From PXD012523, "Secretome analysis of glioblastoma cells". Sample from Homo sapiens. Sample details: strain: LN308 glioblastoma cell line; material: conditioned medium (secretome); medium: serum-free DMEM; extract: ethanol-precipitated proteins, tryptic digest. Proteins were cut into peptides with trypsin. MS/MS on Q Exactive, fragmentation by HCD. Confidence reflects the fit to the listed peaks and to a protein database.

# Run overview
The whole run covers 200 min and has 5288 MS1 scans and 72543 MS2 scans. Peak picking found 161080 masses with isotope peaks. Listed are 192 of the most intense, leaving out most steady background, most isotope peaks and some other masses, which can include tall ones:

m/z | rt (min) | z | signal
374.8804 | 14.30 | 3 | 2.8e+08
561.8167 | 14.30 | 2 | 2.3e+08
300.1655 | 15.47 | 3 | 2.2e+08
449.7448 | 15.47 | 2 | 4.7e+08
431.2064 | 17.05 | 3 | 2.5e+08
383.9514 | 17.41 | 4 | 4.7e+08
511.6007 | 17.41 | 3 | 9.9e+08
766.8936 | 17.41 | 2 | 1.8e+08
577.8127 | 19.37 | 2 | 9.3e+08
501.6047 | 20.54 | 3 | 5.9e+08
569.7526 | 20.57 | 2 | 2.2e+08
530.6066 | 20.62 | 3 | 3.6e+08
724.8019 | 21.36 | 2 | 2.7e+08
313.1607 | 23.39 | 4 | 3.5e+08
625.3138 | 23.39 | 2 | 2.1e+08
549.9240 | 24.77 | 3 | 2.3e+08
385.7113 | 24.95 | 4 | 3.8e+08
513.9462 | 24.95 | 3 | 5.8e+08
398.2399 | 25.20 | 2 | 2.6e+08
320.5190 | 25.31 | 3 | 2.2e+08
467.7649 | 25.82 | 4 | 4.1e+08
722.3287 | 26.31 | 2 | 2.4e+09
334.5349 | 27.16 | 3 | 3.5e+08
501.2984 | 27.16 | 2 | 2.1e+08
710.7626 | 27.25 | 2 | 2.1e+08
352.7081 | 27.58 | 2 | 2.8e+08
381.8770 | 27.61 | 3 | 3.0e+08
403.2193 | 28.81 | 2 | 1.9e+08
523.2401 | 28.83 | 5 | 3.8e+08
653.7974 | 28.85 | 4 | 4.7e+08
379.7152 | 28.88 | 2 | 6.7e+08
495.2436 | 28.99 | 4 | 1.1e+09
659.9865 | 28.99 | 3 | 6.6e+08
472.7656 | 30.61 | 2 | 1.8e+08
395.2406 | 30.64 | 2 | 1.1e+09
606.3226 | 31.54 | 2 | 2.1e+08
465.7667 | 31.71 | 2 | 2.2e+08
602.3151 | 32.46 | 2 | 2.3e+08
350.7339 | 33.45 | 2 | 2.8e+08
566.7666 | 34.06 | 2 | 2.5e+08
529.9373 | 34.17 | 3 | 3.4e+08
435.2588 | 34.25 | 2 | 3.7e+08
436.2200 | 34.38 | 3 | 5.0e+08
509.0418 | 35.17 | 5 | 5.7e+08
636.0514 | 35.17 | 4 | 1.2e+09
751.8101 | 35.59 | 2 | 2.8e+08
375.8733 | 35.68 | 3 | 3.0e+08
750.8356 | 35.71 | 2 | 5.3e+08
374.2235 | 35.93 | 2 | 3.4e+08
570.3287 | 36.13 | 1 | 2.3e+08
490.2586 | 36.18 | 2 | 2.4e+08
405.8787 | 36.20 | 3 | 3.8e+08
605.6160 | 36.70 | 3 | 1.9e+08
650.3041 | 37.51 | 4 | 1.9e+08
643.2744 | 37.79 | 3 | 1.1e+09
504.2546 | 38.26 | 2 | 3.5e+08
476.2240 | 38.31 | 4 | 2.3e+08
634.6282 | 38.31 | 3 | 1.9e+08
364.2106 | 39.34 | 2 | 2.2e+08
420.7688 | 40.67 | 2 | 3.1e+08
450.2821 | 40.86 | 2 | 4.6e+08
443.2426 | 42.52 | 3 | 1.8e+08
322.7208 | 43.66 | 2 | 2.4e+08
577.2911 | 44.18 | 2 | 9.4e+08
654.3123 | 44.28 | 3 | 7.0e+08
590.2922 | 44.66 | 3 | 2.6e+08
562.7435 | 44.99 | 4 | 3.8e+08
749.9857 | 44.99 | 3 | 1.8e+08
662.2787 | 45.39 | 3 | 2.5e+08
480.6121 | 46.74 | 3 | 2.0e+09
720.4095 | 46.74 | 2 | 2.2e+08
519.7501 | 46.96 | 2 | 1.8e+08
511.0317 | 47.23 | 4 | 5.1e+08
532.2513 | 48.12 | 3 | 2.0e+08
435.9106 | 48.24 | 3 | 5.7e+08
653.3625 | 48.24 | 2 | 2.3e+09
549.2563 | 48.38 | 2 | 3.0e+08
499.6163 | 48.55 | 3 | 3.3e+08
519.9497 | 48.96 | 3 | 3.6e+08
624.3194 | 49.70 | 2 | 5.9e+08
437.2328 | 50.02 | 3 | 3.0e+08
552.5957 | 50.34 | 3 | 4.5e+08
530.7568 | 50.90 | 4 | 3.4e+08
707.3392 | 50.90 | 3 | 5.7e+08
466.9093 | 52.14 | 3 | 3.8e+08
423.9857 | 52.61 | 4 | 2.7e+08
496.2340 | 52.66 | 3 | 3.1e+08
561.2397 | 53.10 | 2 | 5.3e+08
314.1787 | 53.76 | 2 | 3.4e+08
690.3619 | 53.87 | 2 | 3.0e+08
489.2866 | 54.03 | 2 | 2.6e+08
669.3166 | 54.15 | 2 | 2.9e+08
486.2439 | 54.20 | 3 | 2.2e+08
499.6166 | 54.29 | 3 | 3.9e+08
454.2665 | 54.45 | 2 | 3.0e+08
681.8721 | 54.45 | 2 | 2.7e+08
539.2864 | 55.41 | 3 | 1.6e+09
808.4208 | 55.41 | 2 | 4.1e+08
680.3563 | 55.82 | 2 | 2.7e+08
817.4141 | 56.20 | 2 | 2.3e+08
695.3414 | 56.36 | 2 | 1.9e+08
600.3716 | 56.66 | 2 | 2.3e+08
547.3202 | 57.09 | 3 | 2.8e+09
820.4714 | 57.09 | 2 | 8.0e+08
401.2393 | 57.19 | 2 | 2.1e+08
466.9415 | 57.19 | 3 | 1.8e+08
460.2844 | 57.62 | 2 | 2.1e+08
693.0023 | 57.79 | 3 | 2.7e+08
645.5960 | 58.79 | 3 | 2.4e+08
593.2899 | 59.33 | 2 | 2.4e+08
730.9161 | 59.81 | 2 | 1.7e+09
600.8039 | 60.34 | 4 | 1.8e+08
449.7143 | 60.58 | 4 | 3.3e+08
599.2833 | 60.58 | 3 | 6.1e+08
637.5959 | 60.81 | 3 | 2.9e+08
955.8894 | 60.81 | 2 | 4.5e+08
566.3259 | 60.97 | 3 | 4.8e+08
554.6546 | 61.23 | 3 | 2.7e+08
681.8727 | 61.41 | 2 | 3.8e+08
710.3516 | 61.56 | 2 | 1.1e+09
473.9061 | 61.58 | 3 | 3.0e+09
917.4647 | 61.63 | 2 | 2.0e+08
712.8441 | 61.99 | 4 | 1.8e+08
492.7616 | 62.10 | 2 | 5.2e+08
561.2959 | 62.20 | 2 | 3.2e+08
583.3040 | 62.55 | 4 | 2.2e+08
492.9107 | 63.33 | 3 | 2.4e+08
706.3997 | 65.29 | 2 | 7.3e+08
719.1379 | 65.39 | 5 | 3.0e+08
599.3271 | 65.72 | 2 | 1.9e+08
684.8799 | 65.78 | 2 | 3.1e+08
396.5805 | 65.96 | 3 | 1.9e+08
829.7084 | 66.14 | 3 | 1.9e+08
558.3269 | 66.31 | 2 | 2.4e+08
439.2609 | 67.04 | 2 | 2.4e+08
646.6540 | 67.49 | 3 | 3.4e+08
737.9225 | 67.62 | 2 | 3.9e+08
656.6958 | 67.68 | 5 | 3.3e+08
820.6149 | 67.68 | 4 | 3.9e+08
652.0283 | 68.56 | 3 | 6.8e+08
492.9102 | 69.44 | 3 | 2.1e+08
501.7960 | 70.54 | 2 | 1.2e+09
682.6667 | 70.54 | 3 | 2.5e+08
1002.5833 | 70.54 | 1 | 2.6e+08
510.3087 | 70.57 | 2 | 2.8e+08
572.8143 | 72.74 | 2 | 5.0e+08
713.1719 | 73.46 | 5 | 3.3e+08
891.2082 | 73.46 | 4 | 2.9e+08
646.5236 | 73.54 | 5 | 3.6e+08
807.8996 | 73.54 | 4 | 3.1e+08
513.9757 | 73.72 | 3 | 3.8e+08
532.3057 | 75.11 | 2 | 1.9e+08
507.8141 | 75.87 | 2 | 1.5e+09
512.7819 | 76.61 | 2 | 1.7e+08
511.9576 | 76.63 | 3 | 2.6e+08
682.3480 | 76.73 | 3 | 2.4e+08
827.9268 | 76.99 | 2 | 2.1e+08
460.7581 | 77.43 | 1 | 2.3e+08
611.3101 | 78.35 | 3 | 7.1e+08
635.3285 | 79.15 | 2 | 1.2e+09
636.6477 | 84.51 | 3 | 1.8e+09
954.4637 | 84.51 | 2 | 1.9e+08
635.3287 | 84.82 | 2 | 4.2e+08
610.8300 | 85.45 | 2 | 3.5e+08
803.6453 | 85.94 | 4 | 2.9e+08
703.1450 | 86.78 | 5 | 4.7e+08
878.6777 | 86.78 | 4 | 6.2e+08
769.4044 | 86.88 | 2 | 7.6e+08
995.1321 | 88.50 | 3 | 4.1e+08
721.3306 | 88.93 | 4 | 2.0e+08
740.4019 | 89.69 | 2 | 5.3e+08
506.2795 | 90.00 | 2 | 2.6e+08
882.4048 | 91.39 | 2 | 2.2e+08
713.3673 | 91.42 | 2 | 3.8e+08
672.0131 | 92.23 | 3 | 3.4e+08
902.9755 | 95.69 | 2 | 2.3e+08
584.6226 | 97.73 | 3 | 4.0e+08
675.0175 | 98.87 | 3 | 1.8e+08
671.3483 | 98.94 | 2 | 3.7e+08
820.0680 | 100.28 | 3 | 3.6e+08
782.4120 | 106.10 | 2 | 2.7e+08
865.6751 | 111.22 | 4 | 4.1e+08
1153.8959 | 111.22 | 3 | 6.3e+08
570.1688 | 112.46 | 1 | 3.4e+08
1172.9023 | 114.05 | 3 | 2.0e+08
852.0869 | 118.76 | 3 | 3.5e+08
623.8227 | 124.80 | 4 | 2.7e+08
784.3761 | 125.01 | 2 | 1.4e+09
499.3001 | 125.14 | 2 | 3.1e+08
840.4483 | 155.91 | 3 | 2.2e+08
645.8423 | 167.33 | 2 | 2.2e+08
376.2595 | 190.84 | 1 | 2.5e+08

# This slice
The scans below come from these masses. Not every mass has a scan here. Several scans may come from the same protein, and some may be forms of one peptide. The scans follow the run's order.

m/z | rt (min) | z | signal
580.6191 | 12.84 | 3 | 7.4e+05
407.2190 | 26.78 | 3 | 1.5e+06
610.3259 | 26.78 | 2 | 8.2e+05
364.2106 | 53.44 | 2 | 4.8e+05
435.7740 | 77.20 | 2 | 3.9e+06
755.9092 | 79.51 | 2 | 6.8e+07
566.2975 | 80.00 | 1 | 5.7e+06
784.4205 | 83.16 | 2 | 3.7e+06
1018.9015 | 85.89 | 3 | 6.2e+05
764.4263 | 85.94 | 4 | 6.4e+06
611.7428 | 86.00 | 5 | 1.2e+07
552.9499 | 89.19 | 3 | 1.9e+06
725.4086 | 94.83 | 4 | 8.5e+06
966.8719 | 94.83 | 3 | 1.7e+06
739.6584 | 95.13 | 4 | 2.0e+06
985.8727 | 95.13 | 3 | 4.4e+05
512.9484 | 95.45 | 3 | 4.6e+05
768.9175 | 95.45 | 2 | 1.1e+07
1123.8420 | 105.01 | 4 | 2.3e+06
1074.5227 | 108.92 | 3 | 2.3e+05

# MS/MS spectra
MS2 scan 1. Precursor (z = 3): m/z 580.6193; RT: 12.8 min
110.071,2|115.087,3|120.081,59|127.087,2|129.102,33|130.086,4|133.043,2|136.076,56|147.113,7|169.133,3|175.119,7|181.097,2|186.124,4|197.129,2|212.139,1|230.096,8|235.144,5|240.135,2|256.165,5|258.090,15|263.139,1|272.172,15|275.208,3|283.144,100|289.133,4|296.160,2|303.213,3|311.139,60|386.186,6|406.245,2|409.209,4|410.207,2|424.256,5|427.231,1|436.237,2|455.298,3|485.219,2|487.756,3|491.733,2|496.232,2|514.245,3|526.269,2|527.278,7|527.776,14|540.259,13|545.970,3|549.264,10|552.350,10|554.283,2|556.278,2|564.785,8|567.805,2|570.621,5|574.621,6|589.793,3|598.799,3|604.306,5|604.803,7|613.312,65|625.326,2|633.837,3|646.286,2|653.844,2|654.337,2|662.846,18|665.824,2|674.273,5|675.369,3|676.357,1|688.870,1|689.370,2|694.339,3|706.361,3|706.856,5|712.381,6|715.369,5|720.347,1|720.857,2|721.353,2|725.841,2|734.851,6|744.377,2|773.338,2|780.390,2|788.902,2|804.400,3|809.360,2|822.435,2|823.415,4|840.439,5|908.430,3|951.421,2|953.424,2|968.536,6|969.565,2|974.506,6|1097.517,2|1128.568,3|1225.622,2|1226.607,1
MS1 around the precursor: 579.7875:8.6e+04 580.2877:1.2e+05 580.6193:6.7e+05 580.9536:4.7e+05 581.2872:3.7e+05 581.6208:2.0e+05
What each peak is: 147.113 = y1 | 275.208 = y2 | 409.209 = y6^2+ | 665.824 = y10^2+ | 311.139 = b2 | 410.207 = b3 | 129.102 = y1-H2O | 130.086 = y1-NH3 | 283.144 = a2 | 574.621 = parent-H2O^3+ | 169.133 = internal-VP-CO | 197.129 = internal-VP | 230.096 = internal-PC[Carbamidomethyl]-CO | 235.144 = internal-YV-CO | 258.090 = internal-PC[Carbamidomethyl] | 263.139 = internal-YV | 289.133 = internal-C[Carbamidomethyl]K | 386.186 = internal-PC[Carbamidomethyl]K | 514.245 = internal-PC[Carbamidomethyl]KQ | 674.273 = internal-PC[Carbamidomethyl]KQC[Carbamidomethyl] | 120.081 = imm. F | 133.043 = imm. C(cam) | 136.076 = imm. Y
Match: FYVPC[Carbamidomethyl]KQC[Carbamidomethyl]PPM[Carbamidomethyl]KK
Est. probability: 15%
Competing matches: FYVPC[Carbamidomethyl]K[Carbamidomethyl]QC[Carbamidomethyl]PPMKK, probability 10%; something unlisted, probability 75%
The doubt is over which residue is modified.
Source protein: Procollagen C-endopeptidase enhancer 1 (PCOLCE, Q15113), if the peptide is right

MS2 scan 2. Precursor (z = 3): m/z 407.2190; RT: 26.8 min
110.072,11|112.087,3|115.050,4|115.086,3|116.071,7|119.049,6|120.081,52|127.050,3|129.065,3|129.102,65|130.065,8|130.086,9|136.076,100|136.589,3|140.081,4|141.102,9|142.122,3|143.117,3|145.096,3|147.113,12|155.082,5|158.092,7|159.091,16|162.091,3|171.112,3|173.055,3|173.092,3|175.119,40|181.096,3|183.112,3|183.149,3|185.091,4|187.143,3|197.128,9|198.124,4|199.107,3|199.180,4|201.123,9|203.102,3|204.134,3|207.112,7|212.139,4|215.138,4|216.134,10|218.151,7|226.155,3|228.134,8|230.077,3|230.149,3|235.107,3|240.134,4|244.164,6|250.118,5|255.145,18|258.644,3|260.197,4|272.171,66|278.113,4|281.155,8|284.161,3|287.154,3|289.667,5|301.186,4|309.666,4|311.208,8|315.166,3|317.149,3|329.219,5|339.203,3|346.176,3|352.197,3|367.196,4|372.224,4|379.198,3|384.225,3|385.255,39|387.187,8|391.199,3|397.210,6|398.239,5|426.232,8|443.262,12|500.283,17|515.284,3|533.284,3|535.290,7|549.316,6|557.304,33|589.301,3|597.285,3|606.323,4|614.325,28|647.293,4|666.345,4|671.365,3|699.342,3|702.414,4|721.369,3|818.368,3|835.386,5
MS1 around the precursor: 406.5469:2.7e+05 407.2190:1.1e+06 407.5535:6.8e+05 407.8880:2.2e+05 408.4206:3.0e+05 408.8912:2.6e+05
What each peak is: 175.119 = y1 | 272.171 = y2 | 136.589 = y2^2+ | 385.255 = y3 | 500.283 = y4 | 557.304 = y5 | 614.325 = y6 | 216.134 = b2 | 329.219 = b3 | 443.262 = b4 | 606.323 = b5 | 835.386 = b8 | 158.092 = y1-NH3 | 255.145 = y2-NH3 | 198.124 = b2-H2O | 199.107 = b2-NH3 | 311.208 = b3-H2O | 426.232 = b4-NH3 | 589.301 = b5-NH3 | 818.368 = b8-NH3 | 115.050 = internal-GG | 173.055 = internal-GD | 228.134 = internal-IN | 230.077 = internal-GGD | 250.118 = internal-NY-CO | 278.113 = internal-NY | 391.199 = internal-INY | 112.087 = imm. R-NH3 | 136.076 = imm. Y
Match: SKINYGGDIPR
Est. probability: 95%
Competing matches: none
Source protein: SEC14-like protein 2 (SEC14L2, O76054)

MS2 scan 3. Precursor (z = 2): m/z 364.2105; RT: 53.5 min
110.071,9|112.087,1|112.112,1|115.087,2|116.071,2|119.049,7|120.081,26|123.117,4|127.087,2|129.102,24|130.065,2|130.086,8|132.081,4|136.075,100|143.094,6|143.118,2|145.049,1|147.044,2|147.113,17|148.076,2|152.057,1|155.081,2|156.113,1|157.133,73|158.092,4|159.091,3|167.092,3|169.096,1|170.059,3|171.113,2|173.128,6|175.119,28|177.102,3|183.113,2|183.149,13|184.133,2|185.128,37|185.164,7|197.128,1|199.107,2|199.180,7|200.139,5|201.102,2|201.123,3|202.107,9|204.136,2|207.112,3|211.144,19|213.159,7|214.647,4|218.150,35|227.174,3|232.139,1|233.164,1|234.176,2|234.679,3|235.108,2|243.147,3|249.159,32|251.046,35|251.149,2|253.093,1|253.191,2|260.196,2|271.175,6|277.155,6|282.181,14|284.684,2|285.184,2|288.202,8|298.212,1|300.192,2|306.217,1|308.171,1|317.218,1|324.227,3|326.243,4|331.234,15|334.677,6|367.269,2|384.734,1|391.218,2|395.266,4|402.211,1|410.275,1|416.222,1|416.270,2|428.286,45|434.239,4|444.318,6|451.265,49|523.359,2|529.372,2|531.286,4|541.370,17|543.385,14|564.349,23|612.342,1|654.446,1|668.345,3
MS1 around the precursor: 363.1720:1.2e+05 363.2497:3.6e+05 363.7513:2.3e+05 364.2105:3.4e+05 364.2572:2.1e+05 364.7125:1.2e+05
What each peak is: none
Match: no reliable match

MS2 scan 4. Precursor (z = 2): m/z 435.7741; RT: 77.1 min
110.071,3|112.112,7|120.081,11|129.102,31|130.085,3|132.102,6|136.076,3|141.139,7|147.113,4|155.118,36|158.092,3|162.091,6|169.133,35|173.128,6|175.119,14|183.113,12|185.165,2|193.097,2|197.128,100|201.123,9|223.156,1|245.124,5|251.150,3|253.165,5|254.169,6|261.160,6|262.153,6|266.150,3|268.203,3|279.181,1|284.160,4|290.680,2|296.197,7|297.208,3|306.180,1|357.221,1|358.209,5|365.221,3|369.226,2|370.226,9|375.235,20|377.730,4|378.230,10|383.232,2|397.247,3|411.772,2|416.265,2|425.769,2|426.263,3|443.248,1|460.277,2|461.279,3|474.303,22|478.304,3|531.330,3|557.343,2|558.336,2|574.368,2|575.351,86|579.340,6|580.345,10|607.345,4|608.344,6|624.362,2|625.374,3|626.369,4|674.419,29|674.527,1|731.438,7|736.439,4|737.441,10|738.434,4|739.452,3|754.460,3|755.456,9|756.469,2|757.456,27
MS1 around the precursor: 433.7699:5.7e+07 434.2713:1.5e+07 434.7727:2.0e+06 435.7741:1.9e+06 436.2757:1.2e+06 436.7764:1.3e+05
What each peak is: 175.119 = y1 | 262.153 = y2 | 375.235 = y3 | 474.303 = y4 | 575.351 = y5 | 674.419 = y6 | 731.438 = y7 | 197.128 = b2 | 296.197 = b3 | 397.247 = b4 | 158.092 = y1-NH3 | 245.124 = y2-NH3 | 357.221 = y3-H2O | 358.209 = y3-NH3 | 557.343 = y5-H2O | 478.304 = b5-H2O | 112.112 = a1 | 169.133 = a2 | 268.203 = a3 | 173.128 = internal-VT-CO | 183.113 = internal-VT-H2O | 201.123 = internal-VT
Match: [Delta:H(2)C(2)]-IGVTVLSR
Est. probability: 60%
Competing matches: [Delta:H(2)C(2)]-LGVTVLSR, probability 20%; something unlisted, probability 20%
Mass alone cannot separate the I and L versions.
Source protein: Carbonyl reductase [NADPH] 1 (CBR1, P16152) (or a close relative), if the peptide is right

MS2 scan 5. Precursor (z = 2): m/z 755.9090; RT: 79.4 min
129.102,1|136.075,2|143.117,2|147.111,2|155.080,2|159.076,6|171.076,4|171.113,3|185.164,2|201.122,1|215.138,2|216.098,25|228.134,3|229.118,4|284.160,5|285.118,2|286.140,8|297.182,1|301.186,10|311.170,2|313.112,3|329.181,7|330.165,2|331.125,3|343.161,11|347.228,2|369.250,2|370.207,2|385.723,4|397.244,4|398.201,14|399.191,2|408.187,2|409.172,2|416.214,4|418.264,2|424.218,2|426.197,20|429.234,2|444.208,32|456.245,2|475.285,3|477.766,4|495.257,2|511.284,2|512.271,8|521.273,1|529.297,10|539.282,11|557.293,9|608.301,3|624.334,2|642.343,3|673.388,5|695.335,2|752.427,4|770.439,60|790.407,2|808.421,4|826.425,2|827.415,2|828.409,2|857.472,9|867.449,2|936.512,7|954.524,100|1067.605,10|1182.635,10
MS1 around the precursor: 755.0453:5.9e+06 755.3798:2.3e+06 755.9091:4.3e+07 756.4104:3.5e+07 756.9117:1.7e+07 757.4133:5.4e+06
What each peak is: 147.111 = y1 | 347.228 = y3 | 418.264 = y4 | 475.285 = y5 | 673.388 = y7 | 770.439 = y8 | 385.723 = y8^2+ | 857.472 = y9 | 429.234 = y9^2+ | 954.524 = y10 | 477.766 = y10^2+ | 1067.605 = y11 | 1182.635 = y12 | 159.076 = b2 | 216.098 = b3 | 329.181 = b4 | 444.208 = b5 | 557.293 = b6 | 129.102 = y1-H2O | 752.427 = y8-H2O | 936.512 = y10-H2O | 311.170 = b4-H2O | 426.197 = b5-H2O | 539.282 = b6-H2O | 301.186 = a4 | 416.214 = a5 | 529.297 = a6 | 143.117 = internal-GL-CO | 171.113 = internal-GL | 201.122 = internal-SL | 228.134 = internal-GGL | 229.118 = internal-LD | 286.140 = internal-GLD | 343.161 = internal-GGLD | 424.218 = internal-PPTGA
Match: TGGLDLPSPPTGASLK
Est. probability: 99%
Competing matches: none
Source protein: Procollagen C-endopeptidase enhancer 1 (PCOLCE, Q15113)

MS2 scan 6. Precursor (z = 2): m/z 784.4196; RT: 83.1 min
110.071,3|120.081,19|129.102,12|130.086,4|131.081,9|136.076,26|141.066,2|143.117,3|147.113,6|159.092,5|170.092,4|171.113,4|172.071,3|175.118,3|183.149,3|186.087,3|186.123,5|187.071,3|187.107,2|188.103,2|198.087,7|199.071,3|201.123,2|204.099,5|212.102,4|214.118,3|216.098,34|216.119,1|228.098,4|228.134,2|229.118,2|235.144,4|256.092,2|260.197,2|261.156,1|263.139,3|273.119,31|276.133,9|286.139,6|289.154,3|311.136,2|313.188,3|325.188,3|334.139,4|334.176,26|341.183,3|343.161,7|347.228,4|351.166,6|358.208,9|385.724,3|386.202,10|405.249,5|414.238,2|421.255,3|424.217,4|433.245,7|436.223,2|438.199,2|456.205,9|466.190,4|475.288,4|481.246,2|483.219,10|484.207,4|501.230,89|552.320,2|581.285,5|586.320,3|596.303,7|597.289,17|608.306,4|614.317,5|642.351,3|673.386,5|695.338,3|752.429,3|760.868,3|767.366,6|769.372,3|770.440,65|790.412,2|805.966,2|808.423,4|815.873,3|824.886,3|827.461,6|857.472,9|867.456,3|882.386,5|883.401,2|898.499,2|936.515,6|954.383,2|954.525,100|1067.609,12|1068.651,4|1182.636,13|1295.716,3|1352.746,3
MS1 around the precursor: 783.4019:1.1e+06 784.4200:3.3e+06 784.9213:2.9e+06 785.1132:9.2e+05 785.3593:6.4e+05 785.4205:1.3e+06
Relative to scan 5, this peptide measures about 57.02 Da heavier. Recurring here: that scan's y5, y7, y8, y8^2+, y9, y10, y11 and y12. Shifted by that mass: that scan's b2 to 216.098, b3 to 273.119, b4 to 386.202, b5 to 501.230, b6 to 614.317.
What each peak is: 147.113 = y1 | 260.197 = y2 | 347.228 = y3 | 475.288 = y5 | 673.386 = y7 | 770.440 = y8 | 385.724 = y8^2+ | 857.472 = y9 | 954.525 = y10 | 1067.609 = y11 | 1182.636 = y12 | 1295.716 = y13 | 1352.746 = y14 | 216.098 = b2 | 273.119 = b3 | 386.202 = b4 | 501.230 = b5 | 614.317 = b6 | 129.102 = y1-H2O | 130.086 = y1-NH3 | 752.429 = y8-H2O | 936.515 = y10-H2O | 198.087 = b2-H2O | 483.219 = b5-H2O | 596.303 = b6-H2O | 131.081 = a1 | 188.103 = a2 | 358.208 = a4 | 586.320 = a6 | 143.117 = internal-GL-CO | 171.113 = internal-GL | 201.123 = internal-SL | 228.134 = internal-GGL | 229.118 = internal-LD | 286.139 = internal-GLD | 343.161 = internal-GGLD | 424.217 = internal-PPTGA
Match: [Carbamidomethyl]-TGGLDLPSPPTGASLK
Est. probability: 60%
Competing matches: something unlisted, probability 40%
Source protein: Procollagen C-endopeptidase enhancer 1 (PCOLCE, Q15113), if the peptide is right

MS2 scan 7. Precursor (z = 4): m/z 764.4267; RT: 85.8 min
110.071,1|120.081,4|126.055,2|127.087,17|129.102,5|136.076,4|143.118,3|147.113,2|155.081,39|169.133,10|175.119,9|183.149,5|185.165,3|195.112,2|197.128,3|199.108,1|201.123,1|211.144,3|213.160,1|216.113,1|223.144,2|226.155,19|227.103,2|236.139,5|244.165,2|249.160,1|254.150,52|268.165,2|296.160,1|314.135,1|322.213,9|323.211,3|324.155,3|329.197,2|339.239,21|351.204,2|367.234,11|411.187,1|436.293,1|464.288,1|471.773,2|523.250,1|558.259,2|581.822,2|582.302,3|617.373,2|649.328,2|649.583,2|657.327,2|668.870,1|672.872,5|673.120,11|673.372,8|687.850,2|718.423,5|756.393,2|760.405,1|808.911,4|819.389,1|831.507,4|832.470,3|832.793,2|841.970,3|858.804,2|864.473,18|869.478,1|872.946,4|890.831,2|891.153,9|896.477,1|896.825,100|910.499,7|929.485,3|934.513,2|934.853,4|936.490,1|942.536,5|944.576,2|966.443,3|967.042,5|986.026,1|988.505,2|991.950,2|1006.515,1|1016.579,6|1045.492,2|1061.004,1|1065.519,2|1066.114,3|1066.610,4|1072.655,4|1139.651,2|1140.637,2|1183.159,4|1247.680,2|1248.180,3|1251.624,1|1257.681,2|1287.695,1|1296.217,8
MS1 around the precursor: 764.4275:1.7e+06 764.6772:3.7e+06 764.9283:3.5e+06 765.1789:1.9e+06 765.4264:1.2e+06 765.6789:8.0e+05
What each peak is: 175.119 = y1 | 617.373 = y5 | 718.423 = y6 | 831.507 = y7 | 1072.655 = y9 | 841.970 = y14^2+ | 910.499 = y15^2+ | 967.042 = y16^2+ | 1016.579 = y17^2+ | 1066.114 = y18^2+ | 1139.651 = y19^2+ | 1183.159 = y20^2+ | 1247.680 = y21^2+ | 1296.217 = y22^2+ | 864.473 = y22^3+ | 896.825 = y23^3+ | 155.081 = b2 | 254.150 = b3 | 367.234 = b4 | 464.288 = b5 | 934.513 = b17^2+ | 351.204 = y6-NH3^2+ | 1287.695 = y22-NH3^2+ | 236.139 = b3-H2O | 127.087 = a2 | 226.155 = a3 | 339.239 = a4 | 436.293 = a5 | 169.133 = internal-PV-CO | 183.149 = internal-LP-CO | 185.165 = internal-VL-CO | 195.112 = internal-PP | 197.128 = internal-PV | 199.108 = internal-PE-CO | 201.123 = internal-LS | 211.144 = internal-LP | 213.160 = internal-VL | 227.103 = internal-PE | 314.135 = internal-PES | 324.155 = internal-PPE | 411.187 = internal-PPES | 558.259 = internal-PPESF | 657.327 = internal-PPESFV | 110.071 = imm. H | 120.081 = imm. F | 1066.610 = y18^2+ isotope | 1248.180 = y21^2+ isotope
Match: GPVLPPESFVVLHRPNQDQILTNLSKR
Est. probability: 99%
Competing matches: none
Source protein: Procollagen C-endopeptidase enhancer 1 (PCOLCE, Q15113)

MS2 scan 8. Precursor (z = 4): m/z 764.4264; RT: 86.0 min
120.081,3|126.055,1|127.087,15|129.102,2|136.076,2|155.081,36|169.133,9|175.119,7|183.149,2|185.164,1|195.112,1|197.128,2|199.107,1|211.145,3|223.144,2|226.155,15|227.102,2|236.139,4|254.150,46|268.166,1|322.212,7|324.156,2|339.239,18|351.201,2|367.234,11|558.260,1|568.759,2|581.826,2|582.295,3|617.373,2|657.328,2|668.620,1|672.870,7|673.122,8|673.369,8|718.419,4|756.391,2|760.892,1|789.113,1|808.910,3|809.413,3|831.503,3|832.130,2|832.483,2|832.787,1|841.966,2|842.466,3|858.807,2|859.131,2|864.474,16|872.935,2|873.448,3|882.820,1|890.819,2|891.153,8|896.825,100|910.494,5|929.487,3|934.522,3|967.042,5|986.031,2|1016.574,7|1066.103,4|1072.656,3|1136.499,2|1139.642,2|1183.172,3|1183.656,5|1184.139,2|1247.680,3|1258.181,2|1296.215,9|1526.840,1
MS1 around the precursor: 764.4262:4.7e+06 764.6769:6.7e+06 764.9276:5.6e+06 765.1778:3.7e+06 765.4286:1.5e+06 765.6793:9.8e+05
Same precursor as scan 7 and at about the same time. Recurring here: that scan's y17^2+, y18^2+, y19^2+, y20^2+, y21^2+, y22^2+, y22^3+ and y23^3+.
What each peak is: 175.119 = y1 | 617.373 = y5 | 718.419 = y6 | 831.503 = y7 | 1072.656 = y9 | 1526.840 = y13 | 841.966 = y14^2+ | 910.494 = y15^2+ | 967.042 = y16^2+ | 1016.574 = y17^2+ | 1066.103 = y18^2+ | 1139.642 = y19^2+ | 1183.172 = y20^2+ | 789.113 = y20^3+ | 1247.680 = y21^2+ | 832.130 = y21^3+ | 1296.215 = y22^2+ | 864.474 = y22^3+ | 896.825 = y23^3+ | 155.081 = b2 | 254.150 = b3 | 367.234 = b4 | 934.522 = b17^2+ | 351.201 = y6-NH3^2+ | 236.139 = b3-H2O | 127.087 = a2 | 226.155 = a3 | 339.239 = a4 | 169.133 = internal-PV-CO | 183.149 = internal-LP-CO | 195.112 = internal-PP | 197.128 = internal-PV | 199.107 = internal-PE-CO | 211.145 = internal-LP | 227.102 = internal-PE | 324.156 = internal-PPE | 558.260 = internal-PPESF | 657.328 = internal-PPESFV | 120.081 = imm. F | 842.466 = y14^2+ isotope
Match: GPVLPPESFVVLHRPNQDQILTNLSKR
Est. probability: 99%
Competing matches: none
Source protein: Procollagen C-endopeptidase enhancer 1 (PCOLCE, Q15113)

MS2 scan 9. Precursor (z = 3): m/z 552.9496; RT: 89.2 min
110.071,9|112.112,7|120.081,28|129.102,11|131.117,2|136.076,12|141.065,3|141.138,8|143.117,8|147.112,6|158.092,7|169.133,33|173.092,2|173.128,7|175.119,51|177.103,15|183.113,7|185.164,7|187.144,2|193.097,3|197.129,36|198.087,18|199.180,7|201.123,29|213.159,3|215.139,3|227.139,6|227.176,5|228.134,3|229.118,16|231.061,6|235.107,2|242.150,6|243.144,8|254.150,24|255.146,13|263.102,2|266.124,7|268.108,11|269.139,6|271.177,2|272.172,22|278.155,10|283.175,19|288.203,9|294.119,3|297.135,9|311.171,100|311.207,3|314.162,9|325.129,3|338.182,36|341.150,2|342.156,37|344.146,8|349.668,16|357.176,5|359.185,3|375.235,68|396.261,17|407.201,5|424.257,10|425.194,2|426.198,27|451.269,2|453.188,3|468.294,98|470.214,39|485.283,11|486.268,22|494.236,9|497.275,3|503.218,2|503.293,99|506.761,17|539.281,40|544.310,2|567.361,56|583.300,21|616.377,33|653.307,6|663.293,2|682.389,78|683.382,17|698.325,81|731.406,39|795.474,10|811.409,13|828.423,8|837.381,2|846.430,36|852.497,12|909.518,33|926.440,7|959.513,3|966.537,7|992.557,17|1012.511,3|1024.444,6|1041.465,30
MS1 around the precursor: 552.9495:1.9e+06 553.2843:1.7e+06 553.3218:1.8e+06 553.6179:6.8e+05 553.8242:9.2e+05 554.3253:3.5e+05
What each peak is: 175.119 = y1 | 288.203 = y2 | 375.235 = y3 | 503.293 = y4 | 616.377 = y5 | 731.406 = y6 | 846.430 = y7 | 959.513 = y8 | 342.156 = b2 | 470.214 = b3 | 583.300 = b4 | 698.325 = b5 | 349.668 = b5^2+ | 811.409 = b6 | 926.440 = b7 | 1041.465 = b8 | 158.092 = y1-NH3 | 271.177 = y2-NH3 | 485.283 = y4-H2O | 486.268 = y4-NH3 | 243.144 = y4-H2O^2+ | 828.423 = y7-H2O | 453.188 = b3-NH3 | 341.150 = b5-NH3^2+ | 1024.444 = b8-NH3 | 314.162 = a2 | 173.128 = internal-SI-CO | 183.113 = internal-SI-H2O | 201.123 = internal-SI | 229.118 = internal-LD | 231.061 = internal-DD | 242.150 = internal-QL | 344.146 = internal-DID | 357.176 = internal-QLD | 110.071 = imm. H | 120.081 = imm. F
Match: FH[Carbamidomethyl]QLDIDDLQSIR
Est. probability: 45%
Competing matches: [Carbamidomethyl]-FHQLDIDDLQSIR, probability 30%; something unlisted, probability 25%
The doubt is over which residue is modified.
Source protein: Carbonyl reductase [NADPH] 1 (CBR1, P16152) (or a close relative), if the peptide is right

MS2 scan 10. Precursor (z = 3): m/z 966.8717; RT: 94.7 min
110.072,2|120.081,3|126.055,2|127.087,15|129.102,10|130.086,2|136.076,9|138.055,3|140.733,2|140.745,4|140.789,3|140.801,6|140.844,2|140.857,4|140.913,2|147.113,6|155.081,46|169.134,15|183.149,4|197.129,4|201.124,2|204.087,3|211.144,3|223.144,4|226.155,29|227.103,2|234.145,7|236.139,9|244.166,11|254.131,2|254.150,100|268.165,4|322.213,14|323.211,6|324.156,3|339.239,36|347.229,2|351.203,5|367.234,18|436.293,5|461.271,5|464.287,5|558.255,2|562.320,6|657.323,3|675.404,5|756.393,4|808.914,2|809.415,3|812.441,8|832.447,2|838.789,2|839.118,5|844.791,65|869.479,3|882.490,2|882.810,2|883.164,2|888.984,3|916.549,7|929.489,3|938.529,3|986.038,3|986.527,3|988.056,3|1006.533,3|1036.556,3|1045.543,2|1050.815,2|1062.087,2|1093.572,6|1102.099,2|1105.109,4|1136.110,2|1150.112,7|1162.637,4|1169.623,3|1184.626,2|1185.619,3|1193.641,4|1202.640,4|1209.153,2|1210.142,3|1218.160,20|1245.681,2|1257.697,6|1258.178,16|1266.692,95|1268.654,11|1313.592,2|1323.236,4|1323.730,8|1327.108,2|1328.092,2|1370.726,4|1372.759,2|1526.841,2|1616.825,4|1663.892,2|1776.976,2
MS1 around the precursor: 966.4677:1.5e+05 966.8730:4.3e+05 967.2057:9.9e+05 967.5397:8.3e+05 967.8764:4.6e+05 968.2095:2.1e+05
Compared with scan 8, this peptide measures about 156.08 Da lighter. The peaks in common include scan 8's b2, b3 and b4. Moved by the same mass, divided by the ion's charge: scan 8's y7 to 675.404 (y6 here), y15^2+ to 832.447 (y14^2+ here), y16^2+ to 888.984 (y15^2+ here), y17^2+ to 938.529 (y16^2+ here), y18^2+ to 988.056 (y17^2+ here).
What each peak is: 147.113 = y1 | 234.145 = y2 | 347.229 = y3 | 461.271 = y4 | 562.320 = y5 | 675.404 = y6 | 916.549 = y8 | 1370.726 = y12 | 1526.841 = y13 | 1663.892 = y14 | 832.447 = y14^2+ | 1776.976 = y15 | 888.984 = y15^2+ | 938.529 = y16^2+ | 988.056 = y17^2+ | 1105.109 = y19^2+ | 1169.623 = y20^2+ | 1218.160 = y21^2+ | 1266.692 = y22^2+ | 1323.236 = y23^2+ | 882.490 = y23^3+ | 155.081 = b2 | 254.150 = b3 | 367.234 = b4 | 464.287 = b5 | 1372.759 = b13 | 129.102 = y1-H2O | 130.086 = y1-NH3 | 1209.153 = y21-H2O^2+ | 1258.178 = y22-NH3^2+ | 236.139 = b3-H2O | 127.087 = a2 | 226.155 = a3 | 339.239 = a4 | 436.293 = a5 | 169.134 = internal-PV-CO | 183.149 = internal-LP-CO | 197.129 = internal-PV | 201.124 = internal-LS | 211.144 = internal-LP | 227.103 = internal-PE | 324.156 = internal-PPE | 558.255 = internal-PPESF | 657.323 = internal-PPESFV | 110.072 = imm. H | 120.081 = imm. F | 1323.730 = y23^2+ isotope
Match: GPVLPPESFVVLHRPNQDQILTNLSK
Est. probability: 90%
Competing matches: none
Source protein: Procollagen C-endopeptidase enhancer 1 (PCOLCE, Q15113)

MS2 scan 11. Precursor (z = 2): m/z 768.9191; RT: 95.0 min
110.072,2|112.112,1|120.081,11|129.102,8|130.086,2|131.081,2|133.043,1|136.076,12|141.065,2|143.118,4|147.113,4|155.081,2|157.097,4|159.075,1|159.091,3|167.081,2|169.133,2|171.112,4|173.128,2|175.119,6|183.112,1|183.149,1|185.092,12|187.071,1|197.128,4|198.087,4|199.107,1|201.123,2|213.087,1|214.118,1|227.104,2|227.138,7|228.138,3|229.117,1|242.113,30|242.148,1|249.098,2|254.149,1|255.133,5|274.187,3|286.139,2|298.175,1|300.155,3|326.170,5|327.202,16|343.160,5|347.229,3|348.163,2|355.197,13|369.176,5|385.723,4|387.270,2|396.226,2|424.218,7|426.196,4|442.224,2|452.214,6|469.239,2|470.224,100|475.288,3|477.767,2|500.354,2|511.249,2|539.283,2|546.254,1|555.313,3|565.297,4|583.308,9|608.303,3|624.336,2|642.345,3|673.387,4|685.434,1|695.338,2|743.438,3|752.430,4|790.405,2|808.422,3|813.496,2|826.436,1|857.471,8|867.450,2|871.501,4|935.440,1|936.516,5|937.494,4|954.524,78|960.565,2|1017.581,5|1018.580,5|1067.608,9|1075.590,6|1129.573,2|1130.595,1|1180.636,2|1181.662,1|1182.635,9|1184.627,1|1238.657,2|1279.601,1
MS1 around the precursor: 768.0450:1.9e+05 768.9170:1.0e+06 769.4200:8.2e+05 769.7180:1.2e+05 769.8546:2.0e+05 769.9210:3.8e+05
Relative to scan 5, this peptide measures about 26.02 Da heavier. Recurring here: that scan's y5, y7, y8^2+, y9, y10, y10^2+, y11 and y12. Shifted by that mass: scan 5's b2 to 185.092, b3 to 242.113, b4 to 355.197, b5 to 470.224, b6 to 583.308.
What each peak is: 147.113 = y1 | 347.229 = y3 | 475.288 = y5 | 673.387 = y7 | 385.723 = y8^2+ | 857.471 = y9 | 954.524 = y10 | 477.767 = y10^2+ | 1067.608 = y11 | 1182.635 = y12 | 185.092 = b2 | 242.113 = b3 | 355.197 = b4 | 470.224 = b5 | 583.308 = b6 | 129.102 = y1-H2O | 130.086 = y1-NH3 | 752.430 = y8-H2O | 936.516 = y10-H2O | 937.494 = y10-NH3 | 167.081 = b2-H2O | 452.214 = b5-H2O | 565.297 = b6-H2O | 157.097 = a2 | 214.118 = a3 | 327.202 = a4 | 555.313 = a6 | 131.081 = internal-TG-CO | 141.065 = internal-TG-H2O | 143.118 = internal-GL-CO | 159.075 = internal-TG | 171.112 = internal-GL | 173.128 = internal-SL-CO | 183.112 = internal-SL-H2O | 199.107 = internal-PT | 201.123 = internal-SL | 229.117 = internal-LD | 286.139 = internal-GLD | 298.175 = internal-LPS | 326.170 = internal-DLP | 343.160 = internal-GGLD | 424.218 = internal-PPTGA | 511.249 = internal-PPTGAS
Match: [Delta:H(2)C(2)]-TGGLDLPSPPTGASLK
Est. probability: 85%
Competing matches: something unlisted, probability 15%
Source protein: Procollagen C-endopeptidase enhancer 1 (PCOLCE, Q15113)

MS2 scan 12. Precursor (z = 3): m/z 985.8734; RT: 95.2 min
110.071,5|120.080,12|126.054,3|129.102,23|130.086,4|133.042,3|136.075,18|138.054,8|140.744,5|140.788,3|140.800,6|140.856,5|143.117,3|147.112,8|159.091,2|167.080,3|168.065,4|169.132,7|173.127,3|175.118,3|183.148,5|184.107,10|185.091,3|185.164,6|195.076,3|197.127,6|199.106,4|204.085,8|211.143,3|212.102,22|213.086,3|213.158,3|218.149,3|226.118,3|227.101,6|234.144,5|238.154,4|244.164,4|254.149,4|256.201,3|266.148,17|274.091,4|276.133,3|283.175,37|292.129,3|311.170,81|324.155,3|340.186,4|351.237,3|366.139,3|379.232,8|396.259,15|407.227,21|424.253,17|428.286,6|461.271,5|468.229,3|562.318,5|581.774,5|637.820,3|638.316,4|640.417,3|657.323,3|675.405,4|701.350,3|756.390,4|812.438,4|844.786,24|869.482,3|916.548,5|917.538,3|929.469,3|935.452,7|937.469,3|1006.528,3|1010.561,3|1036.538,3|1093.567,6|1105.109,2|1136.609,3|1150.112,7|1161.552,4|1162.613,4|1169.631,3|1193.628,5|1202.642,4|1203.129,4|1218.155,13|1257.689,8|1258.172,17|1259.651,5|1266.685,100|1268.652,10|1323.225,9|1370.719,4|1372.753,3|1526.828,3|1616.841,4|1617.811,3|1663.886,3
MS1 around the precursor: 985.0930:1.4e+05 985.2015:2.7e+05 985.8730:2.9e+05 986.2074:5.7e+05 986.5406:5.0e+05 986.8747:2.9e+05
Against scan 10, this peptide measures about 57.01 Da heavier. Shared peaks include that scan's y12, y13, y14, y19^2+, y20^2+, y21^2+, y22^2+ and y23^2+.
What each peak is: 147.112 = y1 | 234.144 = y2 | 461.271 = y4 | 562.318 = y5 | 675.405 = y6 | 916.548 = y8 | 1370.719 = y12 | 1526.828 = y13 | 1663.886 = y14 | 1105.109 = y19^2+ | 1169.631 = y20^2+ | 1218.155 = y21^2+ | 1266.685 = y22^2+ | 1323.225 = y23^2+ | 1372.753 = y24^2+ | 212.102 = b2 | 311.170 = b3 | 424.253 = b4 | 129.102 = y1-H2O | 130.086 = y1-NH3 | 1257.689 = y22-H2O^2+ | 1258.172 = y22-NH3^2+ | 184.107 = a2 | 283.175 = a3 | 396.259 = a4 | 169.132 = internal-PV-CO | 183.148 = internal-LP-CO | 185.164 = internal-VL-CO | 197.127 = internal-PV | 199.106 = internal-PE-CO | 211.143 = internal-LP | 213.158 = internal-VL | 227.101 = internal-PE | 324.155 = internal-PPE | 657.323 = internal-PPESFV | 110.071 = imm. H | 120.080 = imm. F
Match: [Carbamidomethyl]-GPVLPPESFVVLHRPNQDQILTNLSK
Est. probability: 70%
Competing matches: something unlisted, probability 30%
Source protein: Procollagen C-endopeptidase enhancer 1 (PCOLCE, Q15113), if the peptide is right

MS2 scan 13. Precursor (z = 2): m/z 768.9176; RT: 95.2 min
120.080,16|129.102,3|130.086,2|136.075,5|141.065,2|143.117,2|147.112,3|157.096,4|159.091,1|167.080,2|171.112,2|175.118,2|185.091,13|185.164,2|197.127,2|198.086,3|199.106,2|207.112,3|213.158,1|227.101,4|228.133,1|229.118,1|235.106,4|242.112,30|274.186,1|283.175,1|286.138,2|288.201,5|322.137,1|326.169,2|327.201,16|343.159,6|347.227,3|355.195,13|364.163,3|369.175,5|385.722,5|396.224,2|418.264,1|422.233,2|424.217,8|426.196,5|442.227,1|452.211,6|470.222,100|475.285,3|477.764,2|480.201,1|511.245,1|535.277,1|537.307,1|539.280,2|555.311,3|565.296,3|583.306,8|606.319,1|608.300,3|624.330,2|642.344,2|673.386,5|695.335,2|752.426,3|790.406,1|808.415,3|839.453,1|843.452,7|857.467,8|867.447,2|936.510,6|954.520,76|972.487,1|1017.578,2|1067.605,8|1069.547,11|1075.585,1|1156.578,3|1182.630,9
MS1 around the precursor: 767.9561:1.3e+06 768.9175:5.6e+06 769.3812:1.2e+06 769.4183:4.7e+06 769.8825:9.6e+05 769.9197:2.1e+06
The same precursor as scan 11 and at about the same time. The peaks in common include scan 11's y5, y7, y8^2+, y9, y10, y10^2+, y11 and y12.
What each peak is: 147.112 = y1 | 347.227 = y3 | 418.264 = y4 | 475.285 = y5 | 673.386 = y7 | 385.722 = y8^2+ | 857.467 = y9 | 954.520 = y10 | 477.764 = y10^2+ | 1067.605 = y11 | 1182.630 = y12 | 185.091 = b2 | 242.112 = b3 | 355.195 = b4 | 470.222 = b5 | 583.306 = b6 | 129.102 = y1-H2O | 130.086 = y1-NH3 | 752.426 = y8-H2O | 839.453 = y9-H2O | 936.510 = y10-H2O | 167.080 = b2-H2O | 452.211 = b5-H2O | 565.296 = b6-H2O | 157.096 = a2 | 327.201 = a4 | 442.227 = a5 | 555.311 = a6 | 143.117 = internal-GL-CO | 171.112 = internal-GL | 199.106 = internal-PT | 228.133 = internal-GGL | 229.118 = internal-LD | 286.138 = internal-GLD | 326.169 = internal-DLP | 343.159 = internal-GGLD | 424.217 = internal-PPTGA | 511.245 = internal-PPTGAS
Match: [Delta:H(2)C(2)]-TGGLDLPSPPTGASLK
Est. probability: 90%
Competing matches: none
Source protein: Procollagen C-endopeptidase enhancer 1 (PCOLCE, Q15113)

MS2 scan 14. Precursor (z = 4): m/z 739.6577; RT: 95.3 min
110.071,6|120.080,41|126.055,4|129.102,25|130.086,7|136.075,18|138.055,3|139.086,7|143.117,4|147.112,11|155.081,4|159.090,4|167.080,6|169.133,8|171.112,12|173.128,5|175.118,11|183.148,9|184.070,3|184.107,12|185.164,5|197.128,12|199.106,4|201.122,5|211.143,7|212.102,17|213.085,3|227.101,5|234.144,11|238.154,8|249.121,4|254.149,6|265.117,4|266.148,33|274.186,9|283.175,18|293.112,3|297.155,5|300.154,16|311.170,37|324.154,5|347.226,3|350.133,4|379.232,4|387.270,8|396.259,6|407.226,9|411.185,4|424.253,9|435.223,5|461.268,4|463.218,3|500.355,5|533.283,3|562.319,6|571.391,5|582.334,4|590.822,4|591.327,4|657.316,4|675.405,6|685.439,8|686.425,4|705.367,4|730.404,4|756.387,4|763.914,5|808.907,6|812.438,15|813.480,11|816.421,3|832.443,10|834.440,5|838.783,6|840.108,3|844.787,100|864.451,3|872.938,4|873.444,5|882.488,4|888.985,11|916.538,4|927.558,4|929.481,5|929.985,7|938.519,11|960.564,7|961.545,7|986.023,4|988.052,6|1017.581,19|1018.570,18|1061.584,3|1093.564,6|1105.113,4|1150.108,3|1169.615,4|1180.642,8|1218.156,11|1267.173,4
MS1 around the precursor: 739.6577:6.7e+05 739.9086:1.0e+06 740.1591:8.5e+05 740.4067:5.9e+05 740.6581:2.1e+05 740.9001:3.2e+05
Relative to scan 10, the neutral mass is about 57.01 Da heavier. The peaks in common include that scan's y14^2+, y15^2+, y16^2+, y17^2+, y19^2+, y20^2+, y21^2+ and y23^3+. Moved by the same mass: that scan's b4 to 424.253.
What each peak is: 147.112 = y1 | 234.144 = y2 | 347.226 = y3 | 461.268 = y4 | 562.319 = y5 | 675.405 = y6 | 916.538 = y8 | 763.914 = y13^2+ | 832.443 = y14^2+ | 888.985 = y15^2+ | 938.519 = y16^2+ | 988.052 = y17^2+ | 1061.584 = y18^2+ | 1105.113 = y19^2+ | 1169.615 = y20^2+ | 1218.156 = y21^2+ | 812.438 = y21^3+ | 844.787 = y22^3+ | 882.488 = y23^3+ | 212.102 = b2 | 311.170 = b3 | 424.253 = b4 | 834.440 = b8 | 129.102 = y1-H2O | 130.086 = y1-NH3 | 816.421 = b8-H2O | 184.107 = a2 | 283.175 = a3 | 396.259 = a4 | 169.133 = internal-PV-CO | 173.128 = internal-LS-CO | 183.148 = internal-LP-CO | 197.128 = internal-PV | 199.106 = internal-PE-CO | 201.122 = internal-LS | 211.143 = internal-LP | 227.101 = internal-PE | 324.154 = internal-PPE | 411.185 = internal-PPES | 463.218 = internal-ESFV | 657.316 = internal-PPESFV | 110.071 = imm. H | 120.080 = imm. F
Match: [Carbamidomethyl]-GPVLPPESFVVLHRPNQDQILTNLSK
Est. probability: 70%
Competing matches: something unlisted, probability 30%
Source protein: Procollagen C-endopeptidase enhancer 1 (PCOLCE, Q15113), if the peptide is right

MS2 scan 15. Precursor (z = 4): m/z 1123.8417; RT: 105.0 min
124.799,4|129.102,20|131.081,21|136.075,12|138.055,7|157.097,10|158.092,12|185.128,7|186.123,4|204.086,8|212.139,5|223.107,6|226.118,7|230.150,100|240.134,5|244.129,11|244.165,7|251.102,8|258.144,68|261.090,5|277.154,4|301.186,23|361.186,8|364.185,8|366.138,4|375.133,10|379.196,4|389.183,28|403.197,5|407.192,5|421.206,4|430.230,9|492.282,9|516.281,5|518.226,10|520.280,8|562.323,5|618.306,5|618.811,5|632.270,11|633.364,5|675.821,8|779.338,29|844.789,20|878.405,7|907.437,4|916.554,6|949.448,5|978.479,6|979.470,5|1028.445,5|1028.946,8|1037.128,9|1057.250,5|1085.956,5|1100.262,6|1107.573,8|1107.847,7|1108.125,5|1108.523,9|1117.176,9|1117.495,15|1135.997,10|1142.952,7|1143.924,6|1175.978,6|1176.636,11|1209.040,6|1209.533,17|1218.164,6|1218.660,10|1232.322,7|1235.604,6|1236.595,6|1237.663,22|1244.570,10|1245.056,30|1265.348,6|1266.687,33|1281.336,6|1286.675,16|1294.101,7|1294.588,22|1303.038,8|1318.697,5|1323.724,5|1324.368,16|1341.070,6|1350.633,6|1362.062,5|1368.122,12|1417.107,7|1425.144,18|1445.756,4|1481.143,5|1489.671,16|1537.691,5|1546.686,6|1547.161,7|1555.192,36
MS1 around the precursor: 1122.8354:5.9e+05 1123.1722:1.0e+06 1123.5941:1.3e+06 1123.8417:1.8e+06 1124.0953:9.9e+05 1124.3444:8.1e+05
What each peak is: 562.323 = y5 | 916.554 = y8 | 1218.164 = y21^2+ | 1266.687 = y22^2+ | 844.789 = y22^3+ | 1057.250 = y28^3+ | 1100.262 = y29^3+ | 1445.756 = y38^3+ | 157.097 = b2 | 244.129 = b3 | 407.192 = b4 | 520.280 = b5 | 633.364 = b6 | 226.118 = b3-H2O | 389.183 = b4-H2O | 129.102 = a2 | 379.196 = a4 | 492.282 = a5 | 136.075 = imm. Y | 1218.660 = y21^2+ isotope
Match: GVSYLLM[Oxidation]GQVEEN[Deamidated]RGPVLPPESFVVLHRPNQDQILTNLSK at M+1
Est. probability: 40%
Competing matches: GVSYLLM[Oxidation]GQVEENRGPVLPPESFVVLHRPNQDQILTNLSK at M+2, probability 20%; GVSYLLM[Oxidation]GQ[Deamidated]VEENRGPVLPPESFVVLHRPNQDQILTNLSK at M+1, probability 15%; GVSYLLMGQVEENRGP[Oxidation]VLPPESFVVLHRPNQDQILTNLSK at M+2, probability 5%; something unlisted, probability 20%
Source protein: Procollagen C-endopeptidase enhancer 1 (PCOLCE, Q15113)

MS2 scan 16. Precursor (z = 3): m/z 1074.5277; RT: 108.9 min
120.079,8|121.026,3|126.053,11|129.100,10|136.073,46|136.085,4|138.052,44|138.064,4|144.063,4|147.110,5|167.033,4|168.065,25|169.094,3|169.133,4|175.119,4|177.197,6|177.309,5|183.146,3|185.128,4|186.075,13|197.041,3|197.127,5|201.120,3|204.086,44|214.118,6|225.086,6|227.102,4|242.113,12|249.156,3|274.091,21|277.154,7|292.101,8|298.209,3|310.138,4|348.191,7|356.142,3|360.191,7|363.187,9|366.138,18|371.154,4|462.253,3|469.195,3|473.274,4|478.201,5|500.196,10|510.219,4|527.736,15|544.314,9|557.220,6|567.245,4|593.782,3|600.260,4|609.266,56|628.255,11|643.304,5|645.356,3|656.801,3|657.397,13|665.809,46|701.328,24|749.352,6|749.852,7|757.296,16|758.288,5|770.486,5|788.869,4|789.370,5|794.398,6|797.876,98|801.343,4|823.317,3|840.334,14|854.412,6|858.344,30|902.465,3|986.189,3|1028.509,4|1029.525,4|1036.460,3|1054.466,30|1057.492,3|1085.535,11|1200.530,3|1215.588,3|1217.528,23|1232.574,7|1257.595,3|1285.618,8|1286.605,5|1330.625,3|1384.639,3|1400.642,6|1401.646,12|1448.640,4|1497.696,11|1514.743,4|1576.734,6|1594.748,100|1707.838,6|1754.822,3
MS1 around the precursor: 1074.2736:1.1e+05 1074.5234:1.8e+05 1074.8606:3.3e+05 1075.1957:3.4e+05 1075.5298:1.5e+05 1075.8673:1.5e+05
What each peak is: 147.110 = y1 | 363.187 = y3 | 462.253 = y4 | 794.398 = y7 | 1028.509 = y9 | 1085.535 = y10 | 1285.618 = y12 | 643.304 = y12^2+ | 1400.642 = y13 | 1497.696 = y14 | 749.352 = y14^2+ | 1594.748 = y15 | 797.876 = y15^2+ | 1707.838 = y16 | 854.412 = y16^2+ | 242.113 = b2 | 371.154 = b3 | 500.196 = b4 | 557.220 = b5 | 628.255 = b6 | 757.296 = b7 | 858.344 = b8 | 1054.466 = b10 | 1217.528 = b11 | 1330.625 = b12 | 1401.646 = b13 | 1514.743 = b14 | 360.191 = y6-H2O^2+ | 1576.734 = y15-H2O | 788.869 = y15-H2O^2+ | 789.370 = y15-NH3^2+ | 840.334 = b8-H2O | 1036.460 = b10-H2O | 214.118 = a2 | 600.260 = a6 | 169.133 = internal-PV-CO | 185.128 = internal-LA | 197.127 = internal-PV | 227.102 = internal-PE | 277.154 = internal-YL | 310.138 = internal-PPD | 348.191 = internal-YLA | 356.142 = internal-PEE | 473.274 = internal-PVYL | 510.219 = internal-PPDAE | 544.314 = internal-PVYLA | 657.397 = internal-PVYLAL | 120.079 = imm. F | 136.073 = imm. Y | 749.852 = y14^2+ isotope
Match: [Carbamidomethyl]-SPEEGAETPVYLALLPPDAEGPHGQFVSEK
Est. probability: 70%
Competing matches: something unlisted, probability 30%
Source protein: Carbonyl reductase [NADPH] 1 (CBR1, P16152), if the peptide is right

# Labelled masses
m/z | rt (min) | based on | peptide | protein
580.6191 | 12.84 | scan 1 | FYVPC[Carbamidomethyl]KQC[Carbamidomethyl]PPM[Carbamidomethyl]KK (only a guess) | PCOLCE, if the peptide is right
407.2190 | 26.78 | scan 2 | SKINYGGDIPR | SEC14L2
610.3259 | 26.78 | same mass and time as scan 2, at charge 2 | SKINYGGDIPR | SEC14L2
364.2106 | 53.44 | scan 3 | not assigned | -
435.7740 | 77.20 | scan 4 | [Delta:H(2)C(2)]-IGVTVLSR (uncertain) | CBR1 (or a close relative), if the peptide is right
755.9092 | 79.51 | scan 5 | TGGLDLPSPPTGASLK | PCOLCE
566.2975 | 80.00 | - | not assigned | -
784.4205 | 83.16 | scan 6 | [Carbamidomethyl]-TGGLDLPSPPTGASLK (uncertain) | PCOLCE, if the peptide is right
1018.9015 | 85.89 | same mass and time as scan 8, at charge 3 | GPVLPPESFVVLHRPNQDQILTNLSKR | PCOLCE
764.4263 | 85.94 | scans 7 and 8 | GPVLPPESFVVLHRPNQDQILTNLSKR | PCOLCE
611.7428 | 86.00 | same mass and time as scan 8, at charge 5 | GPVLPPESFVVLHRPNQDQILTNLSKR | PCOLCE
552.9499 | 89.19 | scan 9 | FH[Carbamidomethyl]QLDIDDLQSIR (only a guess) | CBR1 (or a close relative), if the peptide is right
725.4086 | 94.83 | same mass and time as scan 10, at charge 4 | GPVLPPESFVVLHRPNQDQILTNLSK | PCOLCE
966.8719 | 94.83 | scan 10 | GPVLPPESFVVLHRPNQDQILTNLSK | PCOLCE
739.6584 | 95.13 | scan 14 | [Carbamidomethyl]-GPVLPPESFVVLHRPNQDQILTNLSK (uncertain) | PCOLCE, if the peptide is right
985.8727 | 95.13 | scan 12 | [Carbamidomethyl]-GPVLPPESFVVLHRPNQDQILTNLSK (uncertain) | PCOLCE, if the peptide is right
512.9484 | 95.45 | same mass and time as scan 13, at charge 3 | [Delta:H(2)C(2)]-TGGLDLPSPPTGASLK | PCOLCE
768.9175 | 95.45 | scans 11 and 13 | [Delta:H(2)C(2)]-TGGLDLPSPPTGASLK | PCOLCE
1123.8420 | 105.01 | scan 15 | GVSYLLM[Oxidation]GQVEEN[Deamidated]RGPVLPPESFVVLHRPNQDQILTNLSK at M+1 (modification uncertain) | PCOLCE
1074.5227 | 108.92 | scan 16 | [Carbamidomethyl]-SPEEGAETPVYLALLPPDAEGPHGQFVSEK (uncertain) | CBR1, if the peptide is right

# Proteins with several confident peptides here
- Scans 5, 7, 8, 10, 11, 13 and 15: 4 peptides of Procollagen C-endopeptidase enhancer 1 (PCOLCE, Q15113). These scans cover residues 366-381 and 395-435 of its 449 residues. Scans 1, 6, 12 and 14 may belong here too.